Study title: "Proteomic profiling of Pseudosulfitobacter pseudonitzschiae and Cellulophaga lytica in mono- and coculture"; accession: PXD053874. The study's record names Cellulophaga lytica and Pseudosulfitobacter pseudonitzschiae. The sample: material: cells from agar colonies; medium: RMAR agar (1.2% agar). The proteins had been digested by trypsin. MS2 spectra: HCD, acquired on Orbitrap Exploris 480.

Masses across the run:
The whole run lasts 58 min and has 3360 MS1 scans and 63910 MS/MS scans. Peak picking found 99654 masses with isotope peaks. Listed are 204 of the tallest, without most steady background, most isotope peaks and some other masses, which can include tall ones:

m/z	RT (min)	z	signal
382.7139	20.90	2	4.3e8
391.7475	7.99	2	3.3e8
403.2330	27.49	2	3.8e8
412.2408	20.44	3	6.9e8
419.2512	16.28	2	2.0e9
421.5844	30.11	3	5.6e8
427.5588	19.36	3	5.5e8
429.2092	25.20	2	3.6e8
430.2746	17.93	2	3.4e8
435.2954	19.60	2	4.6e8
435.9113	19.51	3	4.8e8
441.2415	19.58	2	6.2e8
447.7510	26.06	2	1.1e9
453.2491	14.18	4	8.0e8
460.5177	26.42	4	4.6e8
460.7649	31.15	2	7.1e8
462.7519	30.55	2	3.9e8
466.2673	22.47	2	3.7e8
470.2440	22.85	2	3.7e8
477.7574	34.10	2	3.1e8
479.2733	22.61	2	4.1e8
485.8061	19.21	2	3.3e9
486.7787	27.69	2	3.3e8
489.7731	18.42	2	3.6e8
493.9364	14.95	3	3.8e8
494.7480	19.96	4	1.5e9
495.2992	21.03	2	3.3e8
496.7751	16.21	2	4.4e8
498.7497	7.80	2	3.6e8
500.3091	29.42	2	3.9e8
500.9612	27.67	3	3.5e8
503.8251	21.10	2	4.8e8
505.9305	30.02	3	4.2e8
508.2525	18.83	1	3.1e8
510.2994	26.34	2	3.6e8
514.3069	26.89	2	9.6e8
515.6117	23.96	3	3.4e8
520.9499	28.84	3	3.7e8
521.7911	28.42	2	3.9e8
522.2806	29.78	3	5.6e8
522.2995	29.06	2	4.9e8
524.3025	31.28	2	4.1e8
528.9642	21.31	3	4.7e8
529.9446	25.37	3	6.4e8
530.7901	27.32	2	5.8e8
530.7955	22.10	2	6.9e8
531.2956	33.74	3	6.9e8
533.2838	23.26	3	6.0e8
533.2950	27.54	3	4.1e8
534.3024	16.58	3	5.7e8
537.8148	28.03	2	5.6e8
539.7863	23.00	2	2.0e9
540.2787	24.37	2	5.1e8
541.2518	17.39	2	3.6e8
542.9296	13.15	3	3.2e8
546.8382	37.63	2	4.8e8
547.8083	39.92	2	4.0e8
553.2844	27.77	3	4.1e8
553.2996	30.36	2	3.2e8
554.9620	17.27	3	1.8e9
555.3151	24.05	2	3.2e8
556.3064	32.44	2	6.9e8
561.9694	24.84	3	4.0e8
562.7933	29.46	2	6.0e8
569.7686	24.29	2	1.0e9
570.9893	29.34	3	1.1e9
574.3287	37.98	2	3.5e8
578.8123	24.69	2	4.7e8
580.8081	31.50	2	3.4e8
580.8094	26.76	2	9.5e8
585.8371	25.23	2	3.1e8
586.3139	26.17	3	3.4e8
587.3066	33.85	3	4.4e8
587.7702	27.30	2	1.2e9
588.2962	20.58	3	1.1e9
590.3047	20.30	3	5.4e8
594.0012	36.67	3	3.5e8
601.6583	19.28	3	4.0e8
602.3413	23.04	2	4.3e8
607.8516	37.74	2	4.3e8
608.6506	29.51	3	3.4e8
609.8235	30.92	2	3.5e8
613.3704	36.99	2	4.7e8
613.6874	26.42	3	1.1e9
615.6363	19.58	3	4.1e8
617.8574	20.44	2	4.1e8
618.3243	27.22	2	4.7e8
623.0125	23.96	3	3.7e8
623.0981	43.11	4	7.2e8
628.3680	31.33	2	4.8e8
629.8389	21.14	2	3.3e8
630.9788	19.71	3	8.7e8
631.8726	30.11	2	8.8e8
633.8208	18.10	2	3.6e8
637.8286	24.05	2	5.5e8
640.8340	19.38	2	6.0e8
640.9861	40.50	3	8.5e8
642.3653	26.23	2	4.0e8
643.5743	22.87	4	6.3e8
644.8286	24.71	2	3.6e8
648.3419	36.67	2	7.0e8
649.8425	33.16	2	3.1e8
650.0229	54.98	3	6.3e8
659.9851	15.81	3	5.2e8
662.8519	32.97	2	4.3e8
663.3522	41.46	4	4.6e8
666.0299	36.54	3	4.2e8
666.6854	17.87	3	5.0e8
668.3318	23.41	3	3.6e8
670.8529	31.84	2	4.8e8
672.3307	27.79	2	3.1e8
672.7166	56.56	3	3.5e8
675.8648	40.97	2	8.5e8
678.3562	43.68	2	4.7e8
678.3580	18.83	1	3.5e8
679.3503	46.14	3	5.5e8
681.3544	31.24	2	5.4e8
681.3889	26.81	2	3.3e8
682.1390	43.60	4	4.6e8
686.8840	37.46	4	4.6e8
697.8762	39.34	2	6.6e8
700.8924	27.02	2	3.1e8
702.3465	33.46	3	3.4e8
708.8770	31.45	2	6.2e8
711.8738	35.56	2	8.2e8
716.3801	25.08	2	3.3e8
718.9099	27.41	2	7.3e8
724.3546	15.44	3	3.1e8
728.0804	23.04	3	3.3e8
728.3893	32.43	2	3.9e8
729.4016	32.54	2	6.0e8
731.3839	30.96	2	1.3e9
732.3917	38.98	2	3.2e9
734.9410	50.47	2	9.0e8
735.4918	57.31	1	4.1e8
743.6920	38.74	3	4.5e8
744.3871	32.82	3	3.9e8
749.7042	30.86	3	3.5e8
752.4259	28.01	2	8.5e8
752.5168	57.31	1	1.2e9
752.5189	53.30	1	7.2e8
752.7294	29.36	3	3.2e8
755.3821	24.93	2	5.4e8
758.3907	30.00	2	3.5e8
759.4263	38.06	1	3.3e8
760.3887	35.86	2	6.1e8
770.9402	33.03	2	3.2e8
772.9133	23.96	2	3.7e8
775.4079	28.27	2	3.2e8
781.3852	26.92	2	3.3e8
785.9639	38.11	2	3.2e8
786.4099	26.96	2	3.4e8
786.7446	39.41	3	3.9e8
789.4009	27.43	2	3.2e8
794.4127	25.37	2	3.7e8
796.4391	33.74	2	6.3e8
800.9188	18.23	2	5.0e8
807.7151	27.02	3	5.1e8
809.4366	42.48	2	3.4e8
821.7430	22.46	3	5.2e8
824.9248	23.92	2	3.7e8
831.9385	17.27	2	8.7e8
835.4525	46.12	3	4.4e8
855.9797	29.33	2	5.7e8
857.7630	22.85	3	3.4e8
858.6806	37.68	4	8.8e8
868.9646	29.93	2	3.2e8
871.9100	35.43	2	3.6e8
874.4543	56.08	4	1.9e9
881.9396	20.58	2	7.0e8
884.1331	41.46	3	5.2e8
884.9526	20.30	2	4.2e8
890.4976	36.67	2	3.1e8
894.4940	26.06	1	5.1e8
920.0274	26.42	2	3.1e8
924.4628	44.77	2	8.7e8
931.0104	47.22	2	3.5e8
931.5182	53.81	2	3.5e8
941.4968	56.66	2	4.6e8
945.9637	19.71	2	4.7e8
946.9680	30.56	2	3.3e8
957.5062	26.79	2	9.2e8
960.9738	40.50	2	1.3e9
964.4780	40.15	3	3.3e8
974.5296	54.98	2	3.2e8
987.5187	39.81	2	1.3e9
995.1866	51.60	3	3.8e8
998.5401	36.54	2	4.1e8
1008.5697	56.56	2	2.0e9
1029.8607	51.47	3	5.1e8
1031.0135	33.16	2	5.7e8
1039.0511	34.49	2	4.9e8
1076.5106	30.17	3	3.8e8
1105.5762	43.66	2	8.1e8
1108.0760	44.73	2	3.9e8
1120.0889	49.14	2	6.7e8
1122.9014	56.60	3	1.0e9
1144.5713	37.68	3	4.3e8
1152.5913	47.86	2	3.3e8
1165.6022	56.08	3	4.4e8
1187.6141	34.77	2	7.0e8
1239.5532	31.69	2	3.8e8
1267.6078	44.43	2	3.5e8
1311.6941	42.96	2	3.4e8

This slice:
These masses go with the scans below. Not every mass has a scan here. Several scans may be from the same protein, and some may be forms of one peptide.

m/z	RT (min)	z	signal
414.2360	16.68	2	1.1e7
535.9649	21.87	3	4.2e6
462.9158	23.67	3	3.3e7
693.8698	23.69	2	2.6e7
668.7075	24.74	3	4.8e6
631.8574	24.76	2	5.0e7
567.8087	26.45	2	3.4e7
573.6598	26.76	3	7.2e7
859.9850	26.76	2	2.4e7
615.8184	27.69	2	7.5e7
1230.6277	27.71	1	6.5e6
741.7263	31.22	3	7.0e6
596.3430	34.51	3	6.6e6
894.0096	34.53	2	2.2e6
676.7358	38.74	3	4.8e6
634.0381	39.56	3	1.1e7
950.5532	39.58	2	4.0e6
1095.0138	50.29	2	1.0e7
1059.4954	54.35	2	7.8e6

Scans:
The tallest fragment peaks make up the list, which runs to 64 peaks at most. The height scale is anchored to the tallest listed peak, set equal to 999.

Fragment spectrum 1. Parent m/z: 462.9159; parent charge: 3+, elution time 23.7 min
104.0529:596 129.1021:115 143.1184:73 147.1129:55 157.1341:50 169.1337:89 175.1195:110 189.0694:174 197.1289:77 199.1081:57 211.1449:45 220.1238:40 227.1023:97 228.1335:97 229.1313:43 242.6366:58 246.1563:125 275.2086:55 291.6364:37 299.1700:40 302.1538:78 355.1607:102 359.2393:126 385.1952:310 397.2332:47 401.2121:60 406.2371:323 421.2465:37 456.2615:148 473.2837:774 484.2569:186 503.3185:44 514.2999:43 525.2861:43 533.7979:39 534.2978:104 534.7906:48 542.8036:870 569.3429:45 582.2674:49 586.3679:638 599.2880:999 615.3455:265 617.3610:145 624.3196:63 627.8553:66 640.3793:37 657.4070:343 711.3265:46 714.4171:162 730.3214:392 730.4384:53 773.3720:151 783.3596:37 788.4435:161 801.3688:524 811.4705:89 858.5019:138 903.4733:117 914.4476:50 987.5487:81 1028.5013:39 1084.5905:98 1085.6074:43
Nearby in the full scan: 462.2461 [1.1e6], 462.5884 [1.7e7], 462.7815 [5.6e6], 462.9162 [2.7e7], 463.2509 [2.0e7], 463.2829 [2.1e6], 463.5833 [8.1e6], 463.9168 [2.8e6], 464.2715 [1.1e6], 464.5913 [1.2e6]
Identified fragments: 175.1195: y1, 246.1563: y2, 359.2393: y3, 473.2837: y4, 586.3679: y5, 657.4070: y6, 788.4435: y7, 903.4733: y8, 385.1952: b3, 484.2569: b4, 242.6366: b4++, 599.2880: b5, 730.3214: b6, 801.3688: b7, 914.4476: b8, 1028.5013: b9, 229.1313: y2-NH3, 456.2615: y4-NH3, 569.3429: y5-NH3, 640.3793: y6-NH3, 582.2674: b5-NH3, 291.6364: b5-NH3++, 783.3596: b7-H2O, 773.3720: a7, 228.1335: int(LN), 299.1700: int(ALN), 104.0529: Imm-M
Candidates, best first:
1. RNNVDMALNIAR | 99%
Source protein: Glutaryl-CoA dehydrogenase (Celly_1694, F0RAW2)
Probable second peptide in the scan: MGLPEQLNEVKK [z=3] - 147.1129: y1, 189.0694: b2, 275.2086: y2, 302.1538: b3, 503.3185: y4, 617.3610: y5, 858.5019: y7, 987.5487: y8

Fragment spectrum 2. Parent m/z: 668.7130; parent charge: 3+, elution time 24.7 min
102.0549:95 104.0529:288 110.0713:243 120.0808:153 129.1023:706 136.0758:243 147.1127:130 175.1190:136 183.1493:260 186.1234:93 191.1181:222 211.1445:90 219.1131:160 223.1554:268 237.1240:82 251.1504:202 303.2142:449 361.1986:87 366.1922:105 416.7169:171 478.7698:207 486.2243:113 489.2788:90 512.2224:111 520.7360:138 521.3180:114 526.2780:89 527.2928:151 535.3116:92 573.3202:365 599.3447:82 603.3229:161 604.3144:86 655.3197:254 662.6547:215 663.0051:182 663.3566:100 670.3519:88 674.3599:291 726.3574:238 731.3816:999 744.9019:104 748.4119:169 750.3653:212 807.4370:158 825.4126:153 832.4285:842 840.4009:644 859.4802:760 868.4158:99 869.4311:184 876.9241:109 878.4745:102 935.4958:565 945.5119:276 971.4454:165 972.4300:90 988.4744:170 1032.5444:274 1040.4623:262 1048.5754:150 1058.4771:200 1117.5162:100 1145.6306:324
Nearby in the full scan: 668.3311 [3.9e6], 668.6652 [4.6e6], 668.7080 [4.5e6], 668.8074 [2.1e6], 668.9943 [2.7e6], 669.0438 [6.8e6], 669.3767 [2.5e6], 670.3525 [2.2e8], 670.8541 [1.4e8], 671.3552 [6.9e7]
Identified fragments: 147.1127: y1, 807.4370: y6, 878.4745: y7, 935.4958: y8, 1048.5754: y9, 1145.6306: y10, 573.3202: y10++, 527.2928: b4, 674.3599: b5, 731.3816: b6, 366.1922: b6++, 859.4802: b7, 478.7698: b8++, 535.3116: b9++, 599.3447: b11++, 744.9019: b13++, 129.1023: y1-H2O, 191.1181: b3-H2O++, 102.0549: a1, 120.0808: Imm-F, 136.0758: Imm-Y
Candidates, best first:
1. ERIQFGKPIGAYQLQQK | 90%
Source protein: Glutaryl-CoA dehydrogenase (Celly_1694, F0RAW2)
Probable second peptide in the scan: HIQFEANMSLTGANADKR [z=3] - 175.1190: y1, 251.1504: b2, 303.2142: y2, 489.2788: y4, 526.2780: b4, 603.3229: y5, 655.3197: b5, 726.3574: b6, 832.4285: y8, 840.4009: b7, 945.5119: y9, 971.4454: b8, 1032.5444: y10, 1058.4771: b9

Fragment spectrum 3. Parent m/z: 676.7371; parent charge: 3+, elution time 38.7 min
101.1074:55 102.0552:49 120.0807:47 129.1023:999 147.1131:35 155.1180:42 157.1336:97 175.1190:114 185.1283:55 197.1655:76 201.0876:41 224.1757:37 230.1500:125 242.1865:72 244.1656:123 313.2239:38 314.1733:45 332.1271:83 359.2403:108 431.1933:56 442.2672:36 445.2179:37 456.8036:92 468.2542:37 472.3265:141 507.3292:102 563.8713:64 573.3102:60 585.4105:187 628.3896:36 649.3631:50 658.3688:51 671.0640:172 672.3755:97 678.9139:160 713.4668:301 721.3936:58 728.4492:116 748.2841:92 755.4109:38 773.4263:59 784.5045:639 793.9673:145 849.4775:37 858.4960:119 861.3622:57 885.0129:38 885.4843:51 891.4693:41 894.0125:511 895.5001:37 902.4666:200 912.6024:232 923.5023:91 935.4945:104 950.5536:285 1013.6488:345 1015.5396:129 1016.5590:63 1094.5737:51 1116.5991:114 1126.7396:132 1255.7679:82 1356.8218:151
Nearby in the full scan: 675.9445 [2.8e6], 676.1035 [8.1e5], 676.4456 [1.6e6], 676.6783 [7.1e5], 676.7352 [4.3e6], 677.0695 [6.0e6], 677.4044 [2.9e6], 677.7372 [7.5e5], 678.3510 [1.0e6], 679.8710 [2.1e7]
Identified fragments: 175.1190: y1, 359.2403: y3, 472.3265: y4, 585.4105: y5, 713.4668: y6, 784.5045: y7, 912.6024: y8, 456.8036: y8++, 1013.6488: y9, 507.3292: y9++, 1126.7396: y10, 563.8713: y10++, 1255.7679: y11, 628.3896: y11++, 1356.8218: y12, 678.9139: y12++, 728.4492: y13++, 793.9673: y14++, 858.4960: y15++, 894.0125: y16++, 950.5536: y17++, 242.1865: b2, 313.2239: b3, 442.2672: b4, 573.3102: b5, 672.3755: b6, 773.4263: b7, 902.4666: b8, 1015.5396: b9, 1116.5991: b10, 658.3688: b12++, 849.4775: y15-H2O++, 885.0129: y16-H2O++, 224.1757: b2-H2O, 755.4109: b7-H2O, 649.3631: b12-H2O++, 101.1074: a1, 671.0640: prec-NH3+++, 157.1336: int(LA-CO), 185.1283: int(LA), 201.0876: int(AE), 230.1500: int(TK), 314.1733: int(LAE), 332.1271: int(AEM), 431.1933: int(AEMV), 102.0552: Imm-E
Candidates, best first:
1. KLAEMVTEITKAQLLALR | 99%
Source protein: Glutaryl-CoA dehydrogenase (Celly_1694, F0RAW2)

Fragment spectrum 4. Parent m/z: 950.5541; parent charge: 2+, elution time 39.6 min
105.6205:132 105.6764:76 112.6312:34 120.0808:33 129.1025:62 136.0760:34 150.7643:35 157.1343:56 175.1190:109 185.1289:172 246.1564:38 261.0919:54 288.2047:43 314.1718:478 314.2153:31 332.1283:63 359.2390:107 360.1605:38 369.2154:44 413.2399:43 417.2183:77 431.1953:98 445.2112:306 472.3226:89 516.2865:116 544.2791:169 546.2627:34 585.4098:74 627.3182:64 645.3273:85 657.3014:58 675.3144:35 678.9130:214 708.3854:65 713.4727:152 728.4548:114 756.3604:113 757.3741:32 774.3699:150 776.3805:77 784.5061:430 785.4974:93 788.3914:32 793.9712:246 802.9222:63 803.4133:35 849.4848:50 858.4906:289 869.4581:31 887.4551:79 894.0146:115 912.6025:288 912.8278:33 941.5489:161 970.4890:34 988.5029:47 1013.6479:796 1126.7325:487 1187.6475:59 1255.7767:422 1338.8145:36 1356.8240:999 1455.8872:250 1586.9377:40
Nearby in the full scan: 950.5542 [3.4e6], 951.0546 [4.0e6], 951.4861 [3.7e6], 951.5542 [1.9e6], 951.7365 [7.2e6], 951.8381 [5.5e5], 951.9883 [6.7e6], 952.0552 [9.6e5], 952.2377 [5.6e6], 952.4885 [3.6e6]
Compared with scan 3, this peptide measures about 128.10 Da lighter. The peaks in common include scan 3's y10, y11, y12, y12++, y13++, y14++, y15++ and y16++. Moved by the same mass: scan 3's b3 to 185.1289 (b2 here), b4 to 314.1718 (b3 here), b5 to 445.2112 (b4 here), b6 to 544.2791 (b5 here), b7 to 645.3273 (b6 here).
Identified fragments: 175.1190: y1, 288.2047: y2, 359.2390: y3, 472.3226: y4, 585.4098: y5, 713.4727: y6, 784.5061: y7, 912.6025: y8, 1013.6479: y9, 1126.7325: y10, 1255.7767: y11, 1356.8240: y12, 678.9130: y12++, 1455.8872: y13, 728.4548: y13++, 1586.9377: y14, 793.9712: y14++, 858.4906: y15++, 894.0146: y16++, 185.1289: b2, 314.1718: b3, 445.2112: b4, 544.2791: b5, 645.3273: b6, 774.3699: b7, 887.4551: b8, 988.5029: b9, 1187.6475: b11, 1338.8145: y12-H2O, 849.4848: y15-H2O++, 627.3182: b6-H2O, 756.3604: b7-H2O, 869.4581: b8-H2O, 970.4890: b9-H2O, 157.1343: a2, 417.2183: a4, 516.2865: a5, 941.5489: prec-H2O++, 261.0919: int(EM), 332.1283: int(AEM), 360.1605: int(EMV), 431.1953: int(AEMV)
Candidates, best first:
1. LAEMVTEITKAQLLALR | 99%
Source protein: Glutaryl-CoA dehydrogenase (Celly_1694, F0RAW2)

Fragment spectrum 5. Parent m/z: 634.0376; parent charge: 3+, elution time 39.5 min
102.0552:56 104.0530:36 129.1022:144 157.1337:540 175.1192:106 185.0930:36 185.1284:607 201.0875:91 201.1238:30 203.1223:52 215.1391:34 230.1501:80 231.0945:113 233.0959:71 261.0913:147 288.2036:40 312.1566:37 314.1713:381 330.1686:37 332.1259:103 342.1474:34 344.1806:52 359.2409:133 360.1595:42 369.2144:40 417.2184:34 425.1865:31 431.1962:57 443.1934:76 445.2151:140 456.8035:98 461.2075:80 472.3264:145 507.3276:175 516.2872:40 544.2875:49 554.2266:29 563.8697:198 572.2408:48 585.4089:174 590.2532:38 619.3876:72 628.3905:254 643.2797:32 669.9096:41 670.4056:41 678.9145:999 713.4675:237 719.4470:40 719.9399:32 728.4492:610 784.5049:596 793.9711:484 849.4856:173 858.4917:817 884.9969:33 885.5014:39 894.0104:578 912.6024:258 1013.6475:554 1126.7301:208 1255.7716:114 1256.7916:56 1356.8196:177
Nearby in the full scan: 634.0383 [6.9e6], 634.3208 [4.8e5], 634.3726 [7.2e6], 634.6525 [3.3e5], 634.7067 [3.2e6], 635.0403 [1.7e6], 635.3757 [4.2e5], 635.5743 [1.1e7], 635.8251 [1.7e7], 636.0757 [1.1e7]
Same neutral mass as scan 4, at another charge and at about the same time. The peaks in common include scan 4's y10, y11, y12, y12++, y13++, y14++, y15++ and y16++.
Identified fragments: 175.1192: y1, 288.2036: y2, 359.2409: y3, 472.3264: y4, 585.4089: y5, 713.4675: y6, 784.5049: y7, 912.6024: y8, 456.8035: y8++, 1013.6475: y9, 507.3276: y9++, 1126.7301: y10, 563.8697: y10++, 1255.7716: y11, 628.3905: y11++, 1356.8196: y12, 678.9145: y12++, 728.4492: y13++, 793.9711: y14++, 858.4917: y15++, 894.0104: y16++, 185.1284: b2, 314.1713: b3, 445.2151: b4, 619.3876: y11-H2O++, 669.9096: y12-H2O++, 670.4056: y12-NH3++, 719.4470: y13-H2O++, 719.9399: y13-NH3++, 849.4856: y15-H2O++, 884.9969: y16-H2O++, 885.5014: y16-NH3++, 157.1337: a2, 417.2184: a4, 201.0875: int(AE), 201.1238: int(VT), 215.1391: int(IT), 230.1501: int(TK), 233.0959: int(EM-CO), 261.0913: int(EM), 312.1566: int(VTE-H2O), 330.1686: int(VTE), 332.1259: int(AEM), 342.1474: int(EMV-H2O), 344.1806: int(TEI), 360.1595: int(EMV), 431.1962: int(AEMV), 461.2075: int(EMVT), 102.0552: Imm-E, 104.0530: Imm-M
Candidates, best first:
1. LAEMVTEITKAQLLALR | 99%
Source protein: Glutaryl-CoA dehydrogenase (Celly_1694, F0RAW2)

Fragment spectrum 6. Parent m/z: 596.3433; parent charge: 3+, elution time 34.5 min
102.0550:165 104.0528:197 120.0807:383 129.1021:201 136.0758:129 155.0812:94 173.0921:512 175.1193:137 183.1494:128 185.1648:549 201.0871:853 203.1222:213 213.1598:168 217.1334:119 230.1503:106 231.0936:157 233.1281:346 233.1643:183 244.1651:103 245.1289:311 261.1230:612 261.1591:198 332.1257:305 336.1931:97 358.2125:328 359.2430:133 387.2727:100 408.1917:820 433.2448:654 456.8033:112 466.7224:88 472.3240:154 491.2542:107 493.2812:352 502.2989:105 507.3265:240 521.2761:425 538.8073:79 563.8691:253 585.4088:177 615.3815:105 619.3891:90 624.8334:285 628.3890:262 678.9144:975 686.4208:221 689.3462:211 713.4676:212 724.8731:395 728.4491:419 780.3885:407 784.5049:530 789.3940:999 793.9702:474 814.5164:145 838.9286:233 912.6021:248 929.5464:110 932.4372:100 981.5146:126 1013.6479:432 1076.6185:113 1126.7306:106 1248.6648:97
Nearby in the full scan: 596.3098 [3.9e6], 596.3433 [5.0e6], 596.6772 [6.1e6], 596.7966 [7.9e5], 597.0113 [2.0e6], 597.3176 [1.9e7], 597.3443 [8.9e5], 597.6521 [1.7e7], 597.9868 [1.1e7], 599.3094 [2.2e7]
Relative to scan 5, this peptide measures about 113.08 Da lighter. Shared peaks include that scan's y9, y9++, y10, y10++, y11++, y12++, y13++ and y14++. Shifted by that mass: scan 5's b3 to 201.0871 (b2 here), b4 to 332.1257 (b3 here).
Identified fragments: 175.1193: y1, 359.2430: y3, 472.3240: y4, 585.4088: y5, 713.4676: y6, 784.5049: y7, 912.6021: y8, 456.8033: y8++, 1013.6479: y9, 507.3265: y9++, 1126.7306: y10, 563.8691: y10++, 628.3890: y11++, 678.9144: y12++, 728.4491: y13++, 793.9702: y14++, 201.0871: b2, 332.1257: b3, 619.3891: y11-H2O++, 173.0921: a2, 102.0550: Imm-E, 104.0528: Imm-M
Candidates, best first:
1. AEMVTEITKAQLLALR | 99%
Source protein: Glutaryl-CoA dehydrogenase (Celly_1694, F0RAW2)

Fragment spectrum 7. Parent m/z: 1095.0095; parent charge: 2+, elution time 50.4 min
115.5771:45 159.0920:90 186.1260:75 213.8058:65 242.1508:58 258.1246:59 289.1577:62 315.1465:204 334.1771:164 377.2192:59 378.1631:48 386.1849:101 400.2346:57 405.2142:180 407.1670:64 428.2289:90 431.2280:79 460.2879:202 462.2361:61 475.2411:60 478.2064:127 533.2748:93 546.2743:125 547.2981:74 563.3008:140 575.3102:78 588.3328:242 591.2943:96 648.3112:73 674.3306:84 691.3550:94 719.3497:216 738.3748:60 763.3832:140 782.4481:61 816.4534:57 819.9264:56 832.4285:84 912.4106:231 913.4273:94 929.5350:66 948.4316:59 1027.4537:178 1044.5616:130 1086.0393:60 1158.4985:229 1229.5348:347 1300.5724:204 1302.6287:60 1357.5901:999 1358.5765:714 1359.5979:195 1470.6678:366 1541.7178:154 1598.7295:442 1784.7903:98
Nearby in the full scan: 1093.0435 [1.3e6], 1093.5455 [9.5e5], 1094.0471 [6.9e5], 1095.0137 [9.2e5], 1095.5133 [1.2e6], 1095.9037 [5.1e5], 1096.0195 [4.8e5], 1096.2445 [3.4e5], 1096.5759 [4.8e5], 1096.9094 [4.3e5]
Identified fragments: 460.2879: y4, 575.3102: y5, 738.3748: y6, 912.4106: y7, 1027.4537: y8, 1158.4985: y9, 1229.5348: y10, 1300.5724: y11, 1357.5901: y12, 1470.6678: y13, 1541.7178: y14, 1598.7295: y15, 1784.7903: y16, 334.1771: b3, 405.2142: b4, 591.2943: b5, 648.3112: b6, 719.3497: b7, 832.4285: b8, 377.2192: a4, 563.3008: a5, 691.3550: a7, 242.1508: int(GIA), 258.1246: int(AW), 315.1465: int(AWG), 386.1849: int(AWGA), 428.2289: int(GIAW), 159.0920: Imm-W
Candidates, best first:
1. YGIAWGAIGAAMDC[+71.0371]YDTALR | 90%
Source protein: Glutaryl-CoA dehydrogenase (Celly_1694, F0RAW2)

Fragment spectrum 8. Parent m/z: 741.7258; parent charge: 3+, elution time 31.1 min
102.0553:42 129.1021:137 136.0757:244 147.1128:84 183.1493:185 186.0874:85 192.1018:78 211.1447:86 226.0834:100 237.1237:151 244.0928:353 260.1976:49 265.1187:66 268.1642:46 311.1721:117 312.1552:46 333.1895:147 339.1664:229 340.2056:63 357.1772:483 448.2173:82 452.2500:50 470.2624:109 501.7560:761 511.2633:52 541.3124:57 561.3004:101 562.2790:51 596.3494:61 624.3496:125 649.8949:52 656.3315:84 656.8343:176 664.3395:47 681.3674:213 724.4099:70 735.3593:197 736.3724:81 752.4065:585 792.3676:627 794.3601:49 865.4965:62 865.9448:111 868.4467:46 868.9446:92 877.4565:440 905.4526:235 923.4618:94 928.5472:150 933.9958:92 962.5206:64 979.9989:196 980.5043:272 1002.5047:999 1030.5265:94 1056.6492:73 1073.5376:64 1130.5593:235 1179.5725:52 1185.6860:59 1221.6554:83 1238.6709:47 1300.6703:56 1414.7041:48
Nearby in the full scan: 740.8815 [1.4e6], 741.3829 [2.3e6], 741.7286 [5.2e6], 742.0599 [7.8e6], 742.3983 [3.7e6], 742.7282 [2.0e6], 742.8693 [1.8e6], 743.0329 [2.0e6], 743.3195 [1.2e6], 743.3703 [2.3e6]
Identified fragments: 333.1895: y3, 448.2173: y4, 561.3004: y5, 792.3676: y7, 905.4526: y8, 1002.5047: y9, 501.7560: y9++, 1073.5376: y10, 1130.5593: y11, 1300.6703: y13, 1414.7041: y14, 877.4565: y17++, 933.9958: y18++, 244.0928: b2, 357.1772: b3, 470.2624: b4, 1221.6554: b12, 868.4467: y17-H2O++, 868.9446: y17-NH3++, 226.0834: b2-H2O, 339.1664: b3-H2O, 452.2500: b4-H2O, 664.3395: b6-NH3, 102.0553: a1, 183.1493: int(LP-CO), 211.1447: int(LP), 268.1642: int(PLG), 511.2633: int(PNKNG), 624.3496: int(PNKNGL)
Candidates, best first:
1. ENLLPNKNGLGAPLGC[+71.0371]LDSAR | 90%
Source protein: Glutaryl-CoA dehydrogenase (Celly_1694, F0RAW2)

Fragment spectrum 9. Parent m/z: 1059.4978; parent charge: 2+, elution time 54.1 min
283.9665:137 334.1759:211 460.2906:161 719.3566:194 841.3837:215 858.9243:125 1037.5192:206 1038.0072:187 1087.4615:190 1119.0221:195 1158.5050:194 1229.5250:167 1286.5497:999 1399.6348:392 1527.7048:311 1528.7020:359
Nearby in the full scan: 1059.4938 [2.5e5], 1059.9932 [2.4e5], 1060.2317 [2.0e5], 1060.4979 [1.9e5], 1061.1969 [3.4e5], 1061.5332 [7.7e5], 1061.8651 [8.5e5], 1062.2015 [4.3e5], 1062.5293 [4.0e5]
Compared with scan 7, the neutral mass is about 71.02 Da lighter. Shared peaks include that scan's b3, b7 and y4. Moved by the same mass: that scan's y7 to 841.3837, y9 to 1087.4615, y10 to 1158.5050, y11 to 1229.5250, y12 to 1286.5497.
Identified fragments: 460.2906: y4, 841.3837: y7, 1087.4615: y9, 1158.5050: y10, 1229.5250: y11, 1286.5497: y12, 1399.6348: y13, 1527.7048: y15, 334.1759: b3, 719.3566: b7, 1528.7020: y15 isotope
Candidates, best first:
1. YGIAWGAIGAAMDCYDTALR | 90%
Source protein: Glutaryl-CoA dehydrogenase (Celly_1694, F0RAW2)

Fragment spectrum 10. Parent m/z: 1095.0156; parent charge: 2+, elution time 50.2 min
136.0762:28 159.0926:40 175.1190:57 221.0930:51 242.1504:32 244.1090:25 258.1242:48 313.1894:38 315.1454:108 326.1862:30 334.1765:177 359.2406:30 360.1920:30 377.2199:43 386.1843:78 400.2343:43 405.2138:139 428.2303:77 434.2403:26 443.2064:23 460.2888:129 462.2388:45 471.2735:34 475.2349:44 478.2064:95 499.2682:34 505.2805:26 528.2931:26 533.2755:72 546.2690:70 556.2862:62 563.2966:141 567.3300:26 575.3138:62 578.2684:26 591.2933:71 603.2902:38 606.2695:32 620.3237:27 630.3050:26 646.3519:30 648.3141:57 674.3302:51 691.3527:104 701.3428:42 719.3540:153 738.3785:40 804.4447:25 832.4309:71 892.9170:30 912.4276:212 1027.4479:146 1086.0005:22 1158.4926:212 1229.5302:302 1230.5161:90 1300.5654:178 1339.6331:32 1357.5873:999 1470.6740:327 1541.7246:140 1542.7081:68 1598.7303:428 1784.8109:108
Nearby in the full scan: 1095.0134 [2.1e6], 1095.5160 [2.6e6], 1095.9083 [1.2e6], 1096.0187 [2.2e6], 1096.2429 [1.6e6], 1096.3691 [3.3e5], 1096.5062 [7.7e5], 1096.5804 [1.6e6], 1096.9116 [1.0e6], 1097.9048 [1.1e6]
Same precursor as scan 7 and at about the same time. The peaks in common include that scan's y8, y9, y10, y11, y12, y13, y15 and y16.
Identified fragments: 175.1190: y1, 359.2406: y3, 460.2888: y4, 575.3138: y5, 738.3785: y6, 912.4276: y7, 1027.4479: y8, 1158.4926: y9, 1229.5302: y10, 1300.5654: y11, 1357.5873: y12, 1470.6740: y13, 1598.7303: y15, 1784.8109: y16, 892.9170: y16++, 221.0930: b2, 334.1765: b3, 405.2138: b4, 591.2933: b5, 648.3141: b6, 719.3540: b7, 832.4309: b8, 606.2695: y10-H2O++, 630.3050: b6-H2O, 701.3428: b7-H2O, 377.2199: a4, 563.2966: a5, 620.3237: a6, 691.3527: a7, 804.4447: a8, 1086.0005: prec-H2O++, 242.1504: int(GIA), 244.1090: int(WG), 258.1242: int(AW), 313.1894: int(AIGA), 315.1454: int(AWG), 386.1843: int(AWGA), 428.2303: int(GIAW), 136.0762: Imm-Y, 159.0926: Imm-W
Candidates, best first:
1. YGIAWGAIGAAMDC[+71.0371]YDTALR | 90%
Source protein: Glutaryl-CoA dehydrogenase (Celly_1694, F0RAW2)

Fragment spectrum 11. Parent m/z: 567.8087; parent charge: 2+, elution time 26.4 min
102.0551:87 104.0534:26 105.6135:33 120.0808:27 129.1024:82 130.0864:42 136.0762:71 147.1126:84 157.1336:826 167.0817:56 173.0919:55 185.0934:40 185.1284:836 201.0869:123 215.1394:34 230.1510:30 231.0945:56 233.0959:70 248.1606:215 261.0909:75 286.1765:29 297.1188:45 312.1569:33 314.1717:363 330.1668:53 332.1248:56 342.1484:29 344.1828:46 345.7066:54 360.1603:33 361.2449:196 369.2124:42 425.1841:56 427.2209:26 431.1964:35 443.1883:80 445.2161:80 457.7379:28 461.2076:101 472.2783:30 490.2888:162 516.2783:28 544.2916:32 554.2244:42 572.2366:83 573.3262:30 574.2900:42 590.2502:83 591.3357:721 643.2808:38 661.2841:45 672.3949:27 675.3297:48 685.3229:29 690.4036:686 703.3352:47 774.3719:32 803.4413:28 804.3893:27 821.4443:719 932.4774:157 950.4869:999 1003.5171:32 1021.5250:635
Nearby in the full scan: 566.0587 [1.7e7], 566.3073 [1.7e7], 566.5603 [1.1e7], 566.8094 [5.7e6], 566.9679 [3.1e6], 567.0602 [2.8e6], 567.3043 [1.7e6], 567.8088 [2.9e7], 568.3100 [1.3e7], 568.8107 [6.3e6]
Compared with scan 5, the neutral mass is about 765.49 Da lighter. Shared peaks include that scan's b2, b3 and b4. Shifted by that mass: scan 5's y8 to 147.1126 (y1 here), y9 to 248.1606 (y2 here), y10 to 361.2449 (y3 here), y11 to 490.2888 (y4 here), y12 to 591.3357 (y5 here).
Identified fragments: 147.1126: y1, 248.1606: y2, 361.2449: y3, 490.2888: y4, 591.3357: y5, 690.4036: y6, 345.7066: y6++, 821.4443: y7, 950.4869: y8, 1021.5250: y9, 185.1284: b2, 314.1717: b3, 445.2161: b4, 774.3719: b7, 129.1024: y1-H2O, 130.0864: y1-NH3, 230.1510: y2-H2O, 472.2783: y4-H2O, 573.3262: y5-H2O, 672.3949: y6-H2O, 803.4413: y7-H2O, 932.4774: y8-H2O, 1003.5171: y9-H2O, 157.1336: a2, 286.1765: a3, 173.0919: int(AE-CO), 201.0869: int(AE), 215.1394: int(IT), 233.0959: int(EM-CO), 261.0909: int(EM), 312.1569: int(VTE-H2O), 330.1668: int(VTE), 342.1484: int(EMV-H2O), 344.1828: int(TEI), 360.1603: int(EMV), 431.1964: int(AEMV), 461.2076: int(EMVT), 102.0551: Imm-E, 104.0534: Imm-M
Candidates, best first:
1. LAEMVTEITK | 99%
Source protein: Glutaryl-CoA dehydrogenase (Celly_1694, F0RAW2)

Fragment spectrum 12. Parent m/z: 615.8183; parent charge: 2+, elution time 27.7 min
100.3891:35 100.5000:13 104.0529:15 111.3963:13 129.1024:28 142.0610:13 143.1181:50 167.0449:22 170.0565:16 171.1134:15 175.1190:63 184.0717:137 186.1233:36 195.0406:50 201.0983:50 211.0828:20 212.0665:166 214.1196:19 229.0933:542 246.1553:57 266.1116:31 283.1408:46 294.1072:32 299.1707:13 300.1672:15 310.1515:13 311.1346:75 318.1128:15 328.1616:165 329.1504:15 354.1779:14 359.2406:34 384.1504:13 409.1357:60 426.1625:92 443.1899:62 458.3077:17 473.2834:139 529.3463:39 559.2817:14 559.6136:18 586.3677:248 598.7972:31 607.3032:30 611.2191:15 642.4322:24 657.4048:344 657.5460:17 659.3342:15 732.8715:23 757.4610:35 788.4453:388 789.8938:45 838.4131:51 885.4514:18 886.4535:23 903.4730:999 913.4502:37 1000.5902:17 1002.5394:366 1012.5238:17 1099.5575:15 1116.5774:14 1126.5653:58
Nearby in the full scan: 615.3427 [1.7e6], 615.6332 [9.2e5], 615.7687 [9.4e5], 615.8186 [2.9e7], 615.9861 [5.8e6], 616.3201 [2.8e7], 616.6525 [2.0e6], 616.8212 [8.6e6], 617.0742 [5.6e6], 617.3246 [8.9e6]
Against scan 1, the neutral mass is about 156.10 Da lighter. Shared peaks include scan 1's y1, y2, y3, y4, y5, y6, y7 and y8. Shifted by that mass: scan 1's b3 to 229.0933 (b2 here), b4 to 328.1616 (b3 here), b5 to 443.1899 (b4 here).
Identified fragments: 175.1190: y1, 246.1553: y2, 359.2406: y3, 473.2834: y4, 586.3677: y5, 657.4048: y6, 788.4453: y7, 903.4730: y8, 1002.5394: y9, 1116.5774: y10, 229.0933: b2, 328.1616: b3, 443.1899: b4, 886.4535: y8-NH3, 1099.5575: y10-NH3, 211.0828: b2-H2O, 212.0665: b2-NH3, 310.1515: b3-H2O, 311.1346: b3-NH3, 426.1625: b4-NH3, 201.0983: a2, 300.1672: a3, 607.3032: prec-NH3++, 186.1233: int(NV-CO), 214.1196: int(NV), 299.1707: int(ALN), 318.1128: int(DMA), 104.0529: Imm-M
Candidates, best first:
1. NNVDMALNIAR | 99%
Source protein: Glutaryl-CoA dehydrogenase (Celly_1694, F0RAW2)
Probable second peptide in the scan: AVPNGDEYDKDIALGIR [z=3] - 171.1134: b2, 458.3077: y4, 529.3463: y5, 642.4322: y6, 757.4610: y7

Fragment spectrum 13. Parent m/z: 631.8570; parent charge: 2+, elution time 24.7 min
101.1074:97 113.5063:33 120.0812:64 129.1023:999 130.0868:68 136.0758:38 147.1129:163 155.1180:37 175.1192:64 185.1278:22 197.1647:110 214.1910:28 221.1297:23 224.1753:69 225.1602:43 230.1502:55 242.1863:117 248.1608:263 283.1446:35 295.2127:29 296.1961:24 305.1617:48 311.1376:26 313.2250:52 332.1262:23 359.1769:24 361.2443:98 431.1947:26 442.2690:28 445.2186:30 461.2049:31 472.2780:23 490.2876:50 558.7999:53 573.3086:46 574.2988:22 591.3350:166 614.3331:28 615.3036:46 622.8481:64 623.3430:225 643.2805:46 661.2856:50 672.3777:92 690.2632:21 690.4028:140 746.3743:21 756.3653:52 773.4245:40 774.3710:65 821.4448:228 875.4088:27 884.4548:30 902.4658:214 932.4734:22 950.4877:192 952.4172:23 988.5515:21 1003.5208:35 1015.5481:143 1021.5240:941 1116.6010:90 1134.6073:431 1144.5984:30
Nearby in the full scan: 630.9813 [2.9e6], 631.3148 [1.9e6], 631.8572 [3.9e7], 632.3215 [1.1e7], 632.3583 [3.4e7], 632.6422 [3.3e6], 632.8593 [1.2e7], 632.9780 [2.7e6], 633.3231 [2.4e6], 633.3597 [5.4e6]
Relative to scan 11, this peptide measures about 128.10 Da heavier. The peaks in common include that scan's y2, y3, y4, y5, y6, y7, y8 and y9. Moved by the same mass: scan 11's b2 to 313.2250 (b3 here), b3 to 442.2690 (b4 here), b4 to 573.3086 (b5 here), b7 to 902.4658 (b8 here).
Identified fragments: 147.1129: y1, 248.1608: y2, 361.2443: y3, 490.2876: y4, 591.3350: y5, 690.4028: y6, 821.4448: y7, 950.4877: y8, 1021.5240: y9, 1134.6073: y10, 242.1863: b2, 313.2250: b3, 442.2690: b4, 573.3086: b5, 672.3777: b6, 773.4245: b7, 902.4658: b8, 1015.5481: b9, 1116.6010: b10, 558.7999: b10++, 129.1023: y1-H2O, 130.0868: y1-NH3, 230.1502: y2-H2O, 472.2780: y4-H2O, 932.4734: y8-H2O, 1003.5208: y9-H2O, 224.1753: b2-H2O, 225.1602: b2-NH3, 295.2127: b3-H2O, 296.1961: b3-NH3, 884.4548: b8-H2O, 101.1074: a1, 214.1910: a2, 622.8481: prec-H2O++, 623.3430: prec-NH3++, 185.1278: int(LA), 332.1262: int(AEM), 431.1947: int(AEMV), 461.2049: int(EMVT)
Candidates, best first:
1. KLAEMVTEITK | 99%
Source protein: Glutaryl-CoA dehydrogenase (Celly_1694, F0RAW2)

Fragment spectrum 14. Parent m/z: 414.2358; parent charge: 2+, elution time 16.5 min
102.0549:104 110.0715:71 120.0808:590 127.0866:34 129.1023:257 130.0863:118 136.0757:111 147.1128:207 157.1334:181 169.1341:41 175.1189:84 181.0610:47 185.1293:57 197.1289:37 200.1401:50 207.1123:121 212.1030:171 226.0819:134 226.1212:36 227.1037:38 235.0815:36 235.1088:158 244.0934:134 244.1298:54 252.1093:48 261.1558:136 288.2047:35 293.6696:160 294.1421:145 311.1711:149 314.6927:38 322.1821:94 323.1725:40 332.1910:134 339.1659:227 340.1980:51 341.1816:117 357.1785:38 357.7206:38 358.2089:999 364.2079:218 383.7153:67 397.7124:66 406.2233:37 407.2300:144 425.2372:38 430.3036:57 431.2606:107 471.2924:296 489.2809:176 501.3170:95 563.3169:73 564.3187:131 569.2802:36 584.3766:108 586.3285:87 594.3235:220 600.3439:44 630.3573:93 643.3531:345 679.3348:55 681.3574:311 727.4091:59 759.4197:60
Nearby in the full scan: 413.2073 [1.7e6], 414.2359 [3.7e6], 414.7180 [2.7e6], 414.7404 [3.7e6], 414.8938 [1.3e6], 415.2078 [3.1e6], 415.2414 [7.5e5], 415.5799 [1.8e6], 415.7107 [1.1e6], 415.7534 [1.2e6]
Identified fragments: 147.1128: y1, 261.1558: y2, 358.2089: y3, 471.2924: y4, 584.3766: y5, 244.0934: b2, 357.1785: b3, 681.3574: b6, 129.1023: y1-H2O, 130.0863: y1-NH3, 244.1298: y2-NH3, 340.1980: y3-H2O, 341.1816: y3-NH3, 226.0819: b2-H2O, 339.1659: b3-H2O, 102.0549: a1
Candidates, best first:
1. ENLLPNK | 99%
Source protein: Glutaryl-CoA dehydrogenase (Celly_1694, F0RAW2)

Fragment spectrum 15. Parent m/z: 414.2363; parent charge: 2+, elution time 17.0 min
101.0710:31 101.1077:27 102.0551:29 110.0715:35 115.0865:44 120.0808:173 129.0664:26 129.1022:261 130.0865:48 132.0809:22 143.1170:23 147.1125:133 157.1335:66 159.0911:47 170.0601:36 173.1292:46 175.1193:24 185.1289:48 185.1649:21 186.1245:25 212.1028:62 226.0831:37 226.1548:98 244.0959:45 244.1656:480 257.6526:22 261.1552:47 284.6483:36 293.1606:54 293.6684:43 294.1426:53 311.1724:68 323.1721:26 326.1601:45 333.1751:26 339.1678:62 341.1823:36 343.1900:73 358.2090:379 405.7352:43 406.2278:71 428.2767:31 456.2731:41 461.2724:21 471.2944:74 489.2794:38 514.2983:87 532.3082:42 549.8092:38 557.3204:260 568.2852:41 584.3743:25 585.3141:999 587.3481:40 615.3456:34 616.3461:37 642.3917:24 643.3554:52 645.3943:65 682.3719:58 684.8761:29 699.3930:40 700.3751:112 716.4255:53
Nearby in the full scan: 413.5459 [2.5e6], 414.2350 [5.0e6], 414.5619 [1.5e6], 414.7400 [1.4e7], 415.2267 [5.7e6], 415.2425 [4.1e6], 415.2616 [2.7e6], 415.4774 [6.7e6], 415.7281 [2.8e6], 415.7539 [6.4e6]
Same precursor as scan 14. The peaks in common include that scan's b2, y1, y2, y3, y4 and y5.
Identified fragments: 147.1125: y1, 261.1552: y2, 358.2090: y3, 471.2944: y4, 584.3743: y5, 244.0959: b2, 129.1022: y1-H2O, 130.0865: y1-NH3, 341.1823: y3-NH3, 226.0831: b2-H2O, 339.1678: b3-H2O, 102.0551: a1, 101.1077: Imm-K
Candidates, best first:
1. ENLLPNK | 99%
Source protein: Glutaryl-CoA dehydrogenase (Celly_1694, F0RAW2)

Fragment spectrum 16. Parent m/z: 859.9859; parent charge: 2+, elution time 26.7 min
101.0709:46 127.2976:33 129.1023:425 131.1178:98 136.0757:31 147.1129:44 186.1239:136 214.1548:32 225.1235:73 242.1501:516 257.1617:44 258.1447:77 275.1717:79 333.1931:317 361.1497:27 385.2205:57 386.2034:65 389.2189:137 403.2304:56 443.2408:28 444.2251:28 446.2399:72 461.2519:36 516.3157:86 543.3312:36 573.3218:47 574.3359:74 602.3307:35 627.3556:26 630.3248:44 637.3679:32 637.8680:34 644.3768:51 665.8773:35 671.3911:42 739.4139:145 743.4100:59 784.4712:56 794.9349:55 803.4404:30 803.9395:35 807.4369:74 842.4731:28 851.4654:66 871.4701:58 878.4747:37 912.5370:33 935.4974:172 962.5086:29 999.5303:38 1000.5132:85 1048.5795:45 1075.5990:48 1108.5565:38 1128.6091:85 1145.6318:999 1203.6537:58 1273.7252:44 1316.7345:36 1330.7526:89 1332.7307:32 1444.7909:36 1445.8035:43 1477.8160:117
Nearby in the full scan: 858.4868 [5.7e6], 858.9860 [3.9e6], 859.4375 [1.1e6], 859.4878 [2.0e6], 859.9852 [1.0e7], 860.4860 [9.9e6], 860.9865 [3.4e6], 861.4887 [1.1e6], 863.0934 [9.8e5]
Against scan 2, this peptide measures about 285.16 Da lighter. Shared peaks include scan 2's y1, y6, y7, y8, y9, y10 and y10++. Moved by the same mass, divided by the ion's charge: scan 2's b13++ to 602.3307 (b11++ here).
Identified fragments: 147.1129: y1, 275.1717: y2, 403.2304: y3, 516.3157: y4, 644.3768: y5, 807.4369: y6, 878.4747: y7, 935.4974: y8, 1048.5795: y9, 1145.6318: y10, 573.3218: y10++, 1273.7252: y11, 637.3679: y11++, 1330.7526: y12, 665.8773: y12++, 1477.8160: y13, 739.4139: y13++, 803.4404: y14++, 242.1501: b2, 389.2189: b3, 446.2399: b4, 574.3359: b5, 671.3911: b6, 784.4712: b7, 912.5370: b9, 1075.5990: b10, 1203.6537: b11, 602.3307: b11++, 1316.7345: b12, 1444.7909: b13, 129.1023: y1-H2O, 257.1617: y2-H2O, 258.1447: y2-NH3, 385.2205: y3-H2O, 386.2034: y3-NH3, 1128.6091: y10-NH3, 794.9349: y14-NH3++, 225.1235: b2-NH3, 214.1548: a2, 851.4654: prec-NH3++, 186.1239: int(GK), 333.1931: int(FGK), 461.2519: int(QFGK), 630.3248: int(PIGAYQ), 101.0709: Imm-Q, 136.0757: Imm-Y, 637.8680: y11++ isotope, 803.9395: y14++ isotope, 1445.8035: b13 isotope
Candidates, best first:
1. IQFGKPIGAYQLQQK | 99%
Source protein: Glutaryl-CoA dehydrogenase (Celly_1694, F0RAW2)

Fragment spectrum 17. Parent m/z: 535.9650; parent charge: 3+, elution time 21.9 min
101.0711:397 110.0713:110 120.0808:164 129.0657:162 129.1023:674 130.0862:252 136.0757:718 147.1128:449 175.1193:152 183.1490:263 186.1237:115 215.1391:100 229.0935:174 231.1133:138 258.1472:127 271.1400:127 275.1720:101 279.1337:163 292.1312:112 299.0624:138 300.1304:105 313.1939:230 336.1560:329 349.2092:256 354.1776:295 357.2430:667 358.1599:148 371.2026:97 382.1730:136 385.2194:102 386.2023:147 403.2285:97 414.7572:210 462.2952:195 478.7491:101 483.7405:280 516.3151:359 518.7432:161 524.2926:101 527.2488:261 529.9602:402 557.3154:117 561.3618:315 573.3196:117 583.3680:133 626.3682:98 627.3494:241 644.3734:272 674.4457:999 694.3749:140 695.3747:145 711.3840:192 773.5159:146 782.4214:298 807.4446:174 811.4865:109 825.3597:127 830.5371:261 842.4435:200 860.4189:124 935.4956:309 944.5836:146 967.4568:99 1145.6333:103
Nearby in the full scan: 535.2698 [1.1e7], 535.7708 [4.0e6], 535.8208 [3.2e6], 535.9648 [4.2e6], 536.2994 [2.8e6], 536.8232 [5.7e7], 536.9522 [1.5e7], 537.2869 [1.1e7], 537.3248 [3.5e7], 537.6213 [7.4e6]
Compared with scan 16, the neutral mass is about 113.08 Da lighter. The peaks in common include that scan's y2, y3, y4, y5, y6, y8, y10 and y10++.
Identified fragments: 147.1128: y1, 275.1720: y2, 403.2285: y3, 516.3151: y4, 644.3734: y5, 807.4446: y6, 935.4956: y8, 1145.6333: y10, 573.3196: y10++, 129.1023: y1-H2O, 130.0862: y1-NH3, 258.1472: y2-NH3, 385.2194: y3-H2O, 386.2023: y3-NH3, 627.3494: y5-NH3, 271.1400: b5-NH3++, 711.3840: b7-NH3, 782.4214: b8-NH3, 101.0711: a1, 529.9602: prec-H2O+++, 292.1312: int(GAY), 120.0808: Imm-F, 136.0757: Imm-Y
Candidates, best first:
1. QFGKPIGAYQLQQK | 99%
Source protein: Glutaryl-CoA dehydrogenase (Celly_1694, F0RAW2)

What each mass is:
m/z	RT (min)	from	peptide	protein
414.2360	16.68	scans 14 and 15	ENLLPNK	Glutaryl-CoA dehydrogenase (F0RAW2)
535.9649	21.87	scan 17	QFGKPIGAYQLQQK	Glutaryl-CoA dehydrogenase (F0RAW2)
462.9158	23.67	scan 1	RNNVDMALNIAR	Glutaryl-CoA dehydrogenase (F0RAW2)
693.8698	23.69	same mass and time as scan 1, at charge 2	RNNVDMALNIAR	Glutaryl-CoA dehydrogenase (F0RAW2)
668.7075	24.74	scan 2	ERIQFGKPIGAYQLQQK	Glutaryl-CoA dehydrogenase (F0RAW2)
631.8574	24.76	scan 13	KLAEMVTEITK	Glutaryl-CoA dehydrogenase (F0RAW2)
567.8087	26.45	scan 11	LAEMVTEITK	Glutaryl-CoA dehydrogenase (F0RAW2)
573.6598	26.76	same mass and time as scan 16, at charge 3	IQFGKPIGAYQLQQK	Glutaryl-CoA dehydrogenase (F0RAW2)
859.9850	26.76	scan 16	IQFGKPIGAYQLQQK	Glutaryl-CoA dehydrogenase (F0RAW2)
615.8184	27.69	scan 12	NNVDMALNIAR	Glutaryl-CoA dehydrogenase (F0RAW2)
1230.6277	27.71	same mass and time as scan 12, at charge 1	NNVDMALNIAR	Glutaryl-CoA dehydrogenase (F0RAW2)
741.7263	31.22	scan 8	ENLLPNKNGLGAPLGC[+71.0371]LDSAR	Glutaryl-CoA dehydrogenase (F0RAW2)
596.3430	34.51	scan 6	AEMVTEITKAQLLALR	Glutaryl-CoA dehydrogenase (F0RAW2)
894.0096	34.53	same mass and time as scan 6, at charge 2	AEMVTEITKAQLLALR	Glutaryl-CoA dehydrogenase (F0RAW2)
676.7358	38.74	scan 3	KLAEMVTEITKAQLLALR	Glutaryl-CoA dehydrogenase (F0RAW2)
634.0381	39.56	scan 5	LAEMVTEITKAQLLALR	Glutaryl-CoA dehydrogenase (F0RAW2)
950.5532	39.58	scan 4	LAEMVTEITKAQLLALR	Glutaryl-CoA dehydrogenase (F0RAW2)
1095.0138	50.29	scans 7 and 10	YGIAWGAIGAAMDC[+71.0371]YDTALR	Glutaryl-CoA dehydrogenase (F0RAW2)
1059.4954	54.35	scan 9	YGIAWGAIGAAMDCYDTALR	Glutaryl-CoA dehydrogenase (F0RAW2)

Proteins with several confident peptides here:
- Scans 1, 2, 3, 4, 5, 6, 7, 8, 9, 10, 11, 12, 13, 14, 15, 16 and 17: 13 peptides of Glutaryl-CoA dehydrogenase (Celly_1694, F0RAW2). These scans cover residues 231-271, 275-309 and 329-340 of its 392 residues.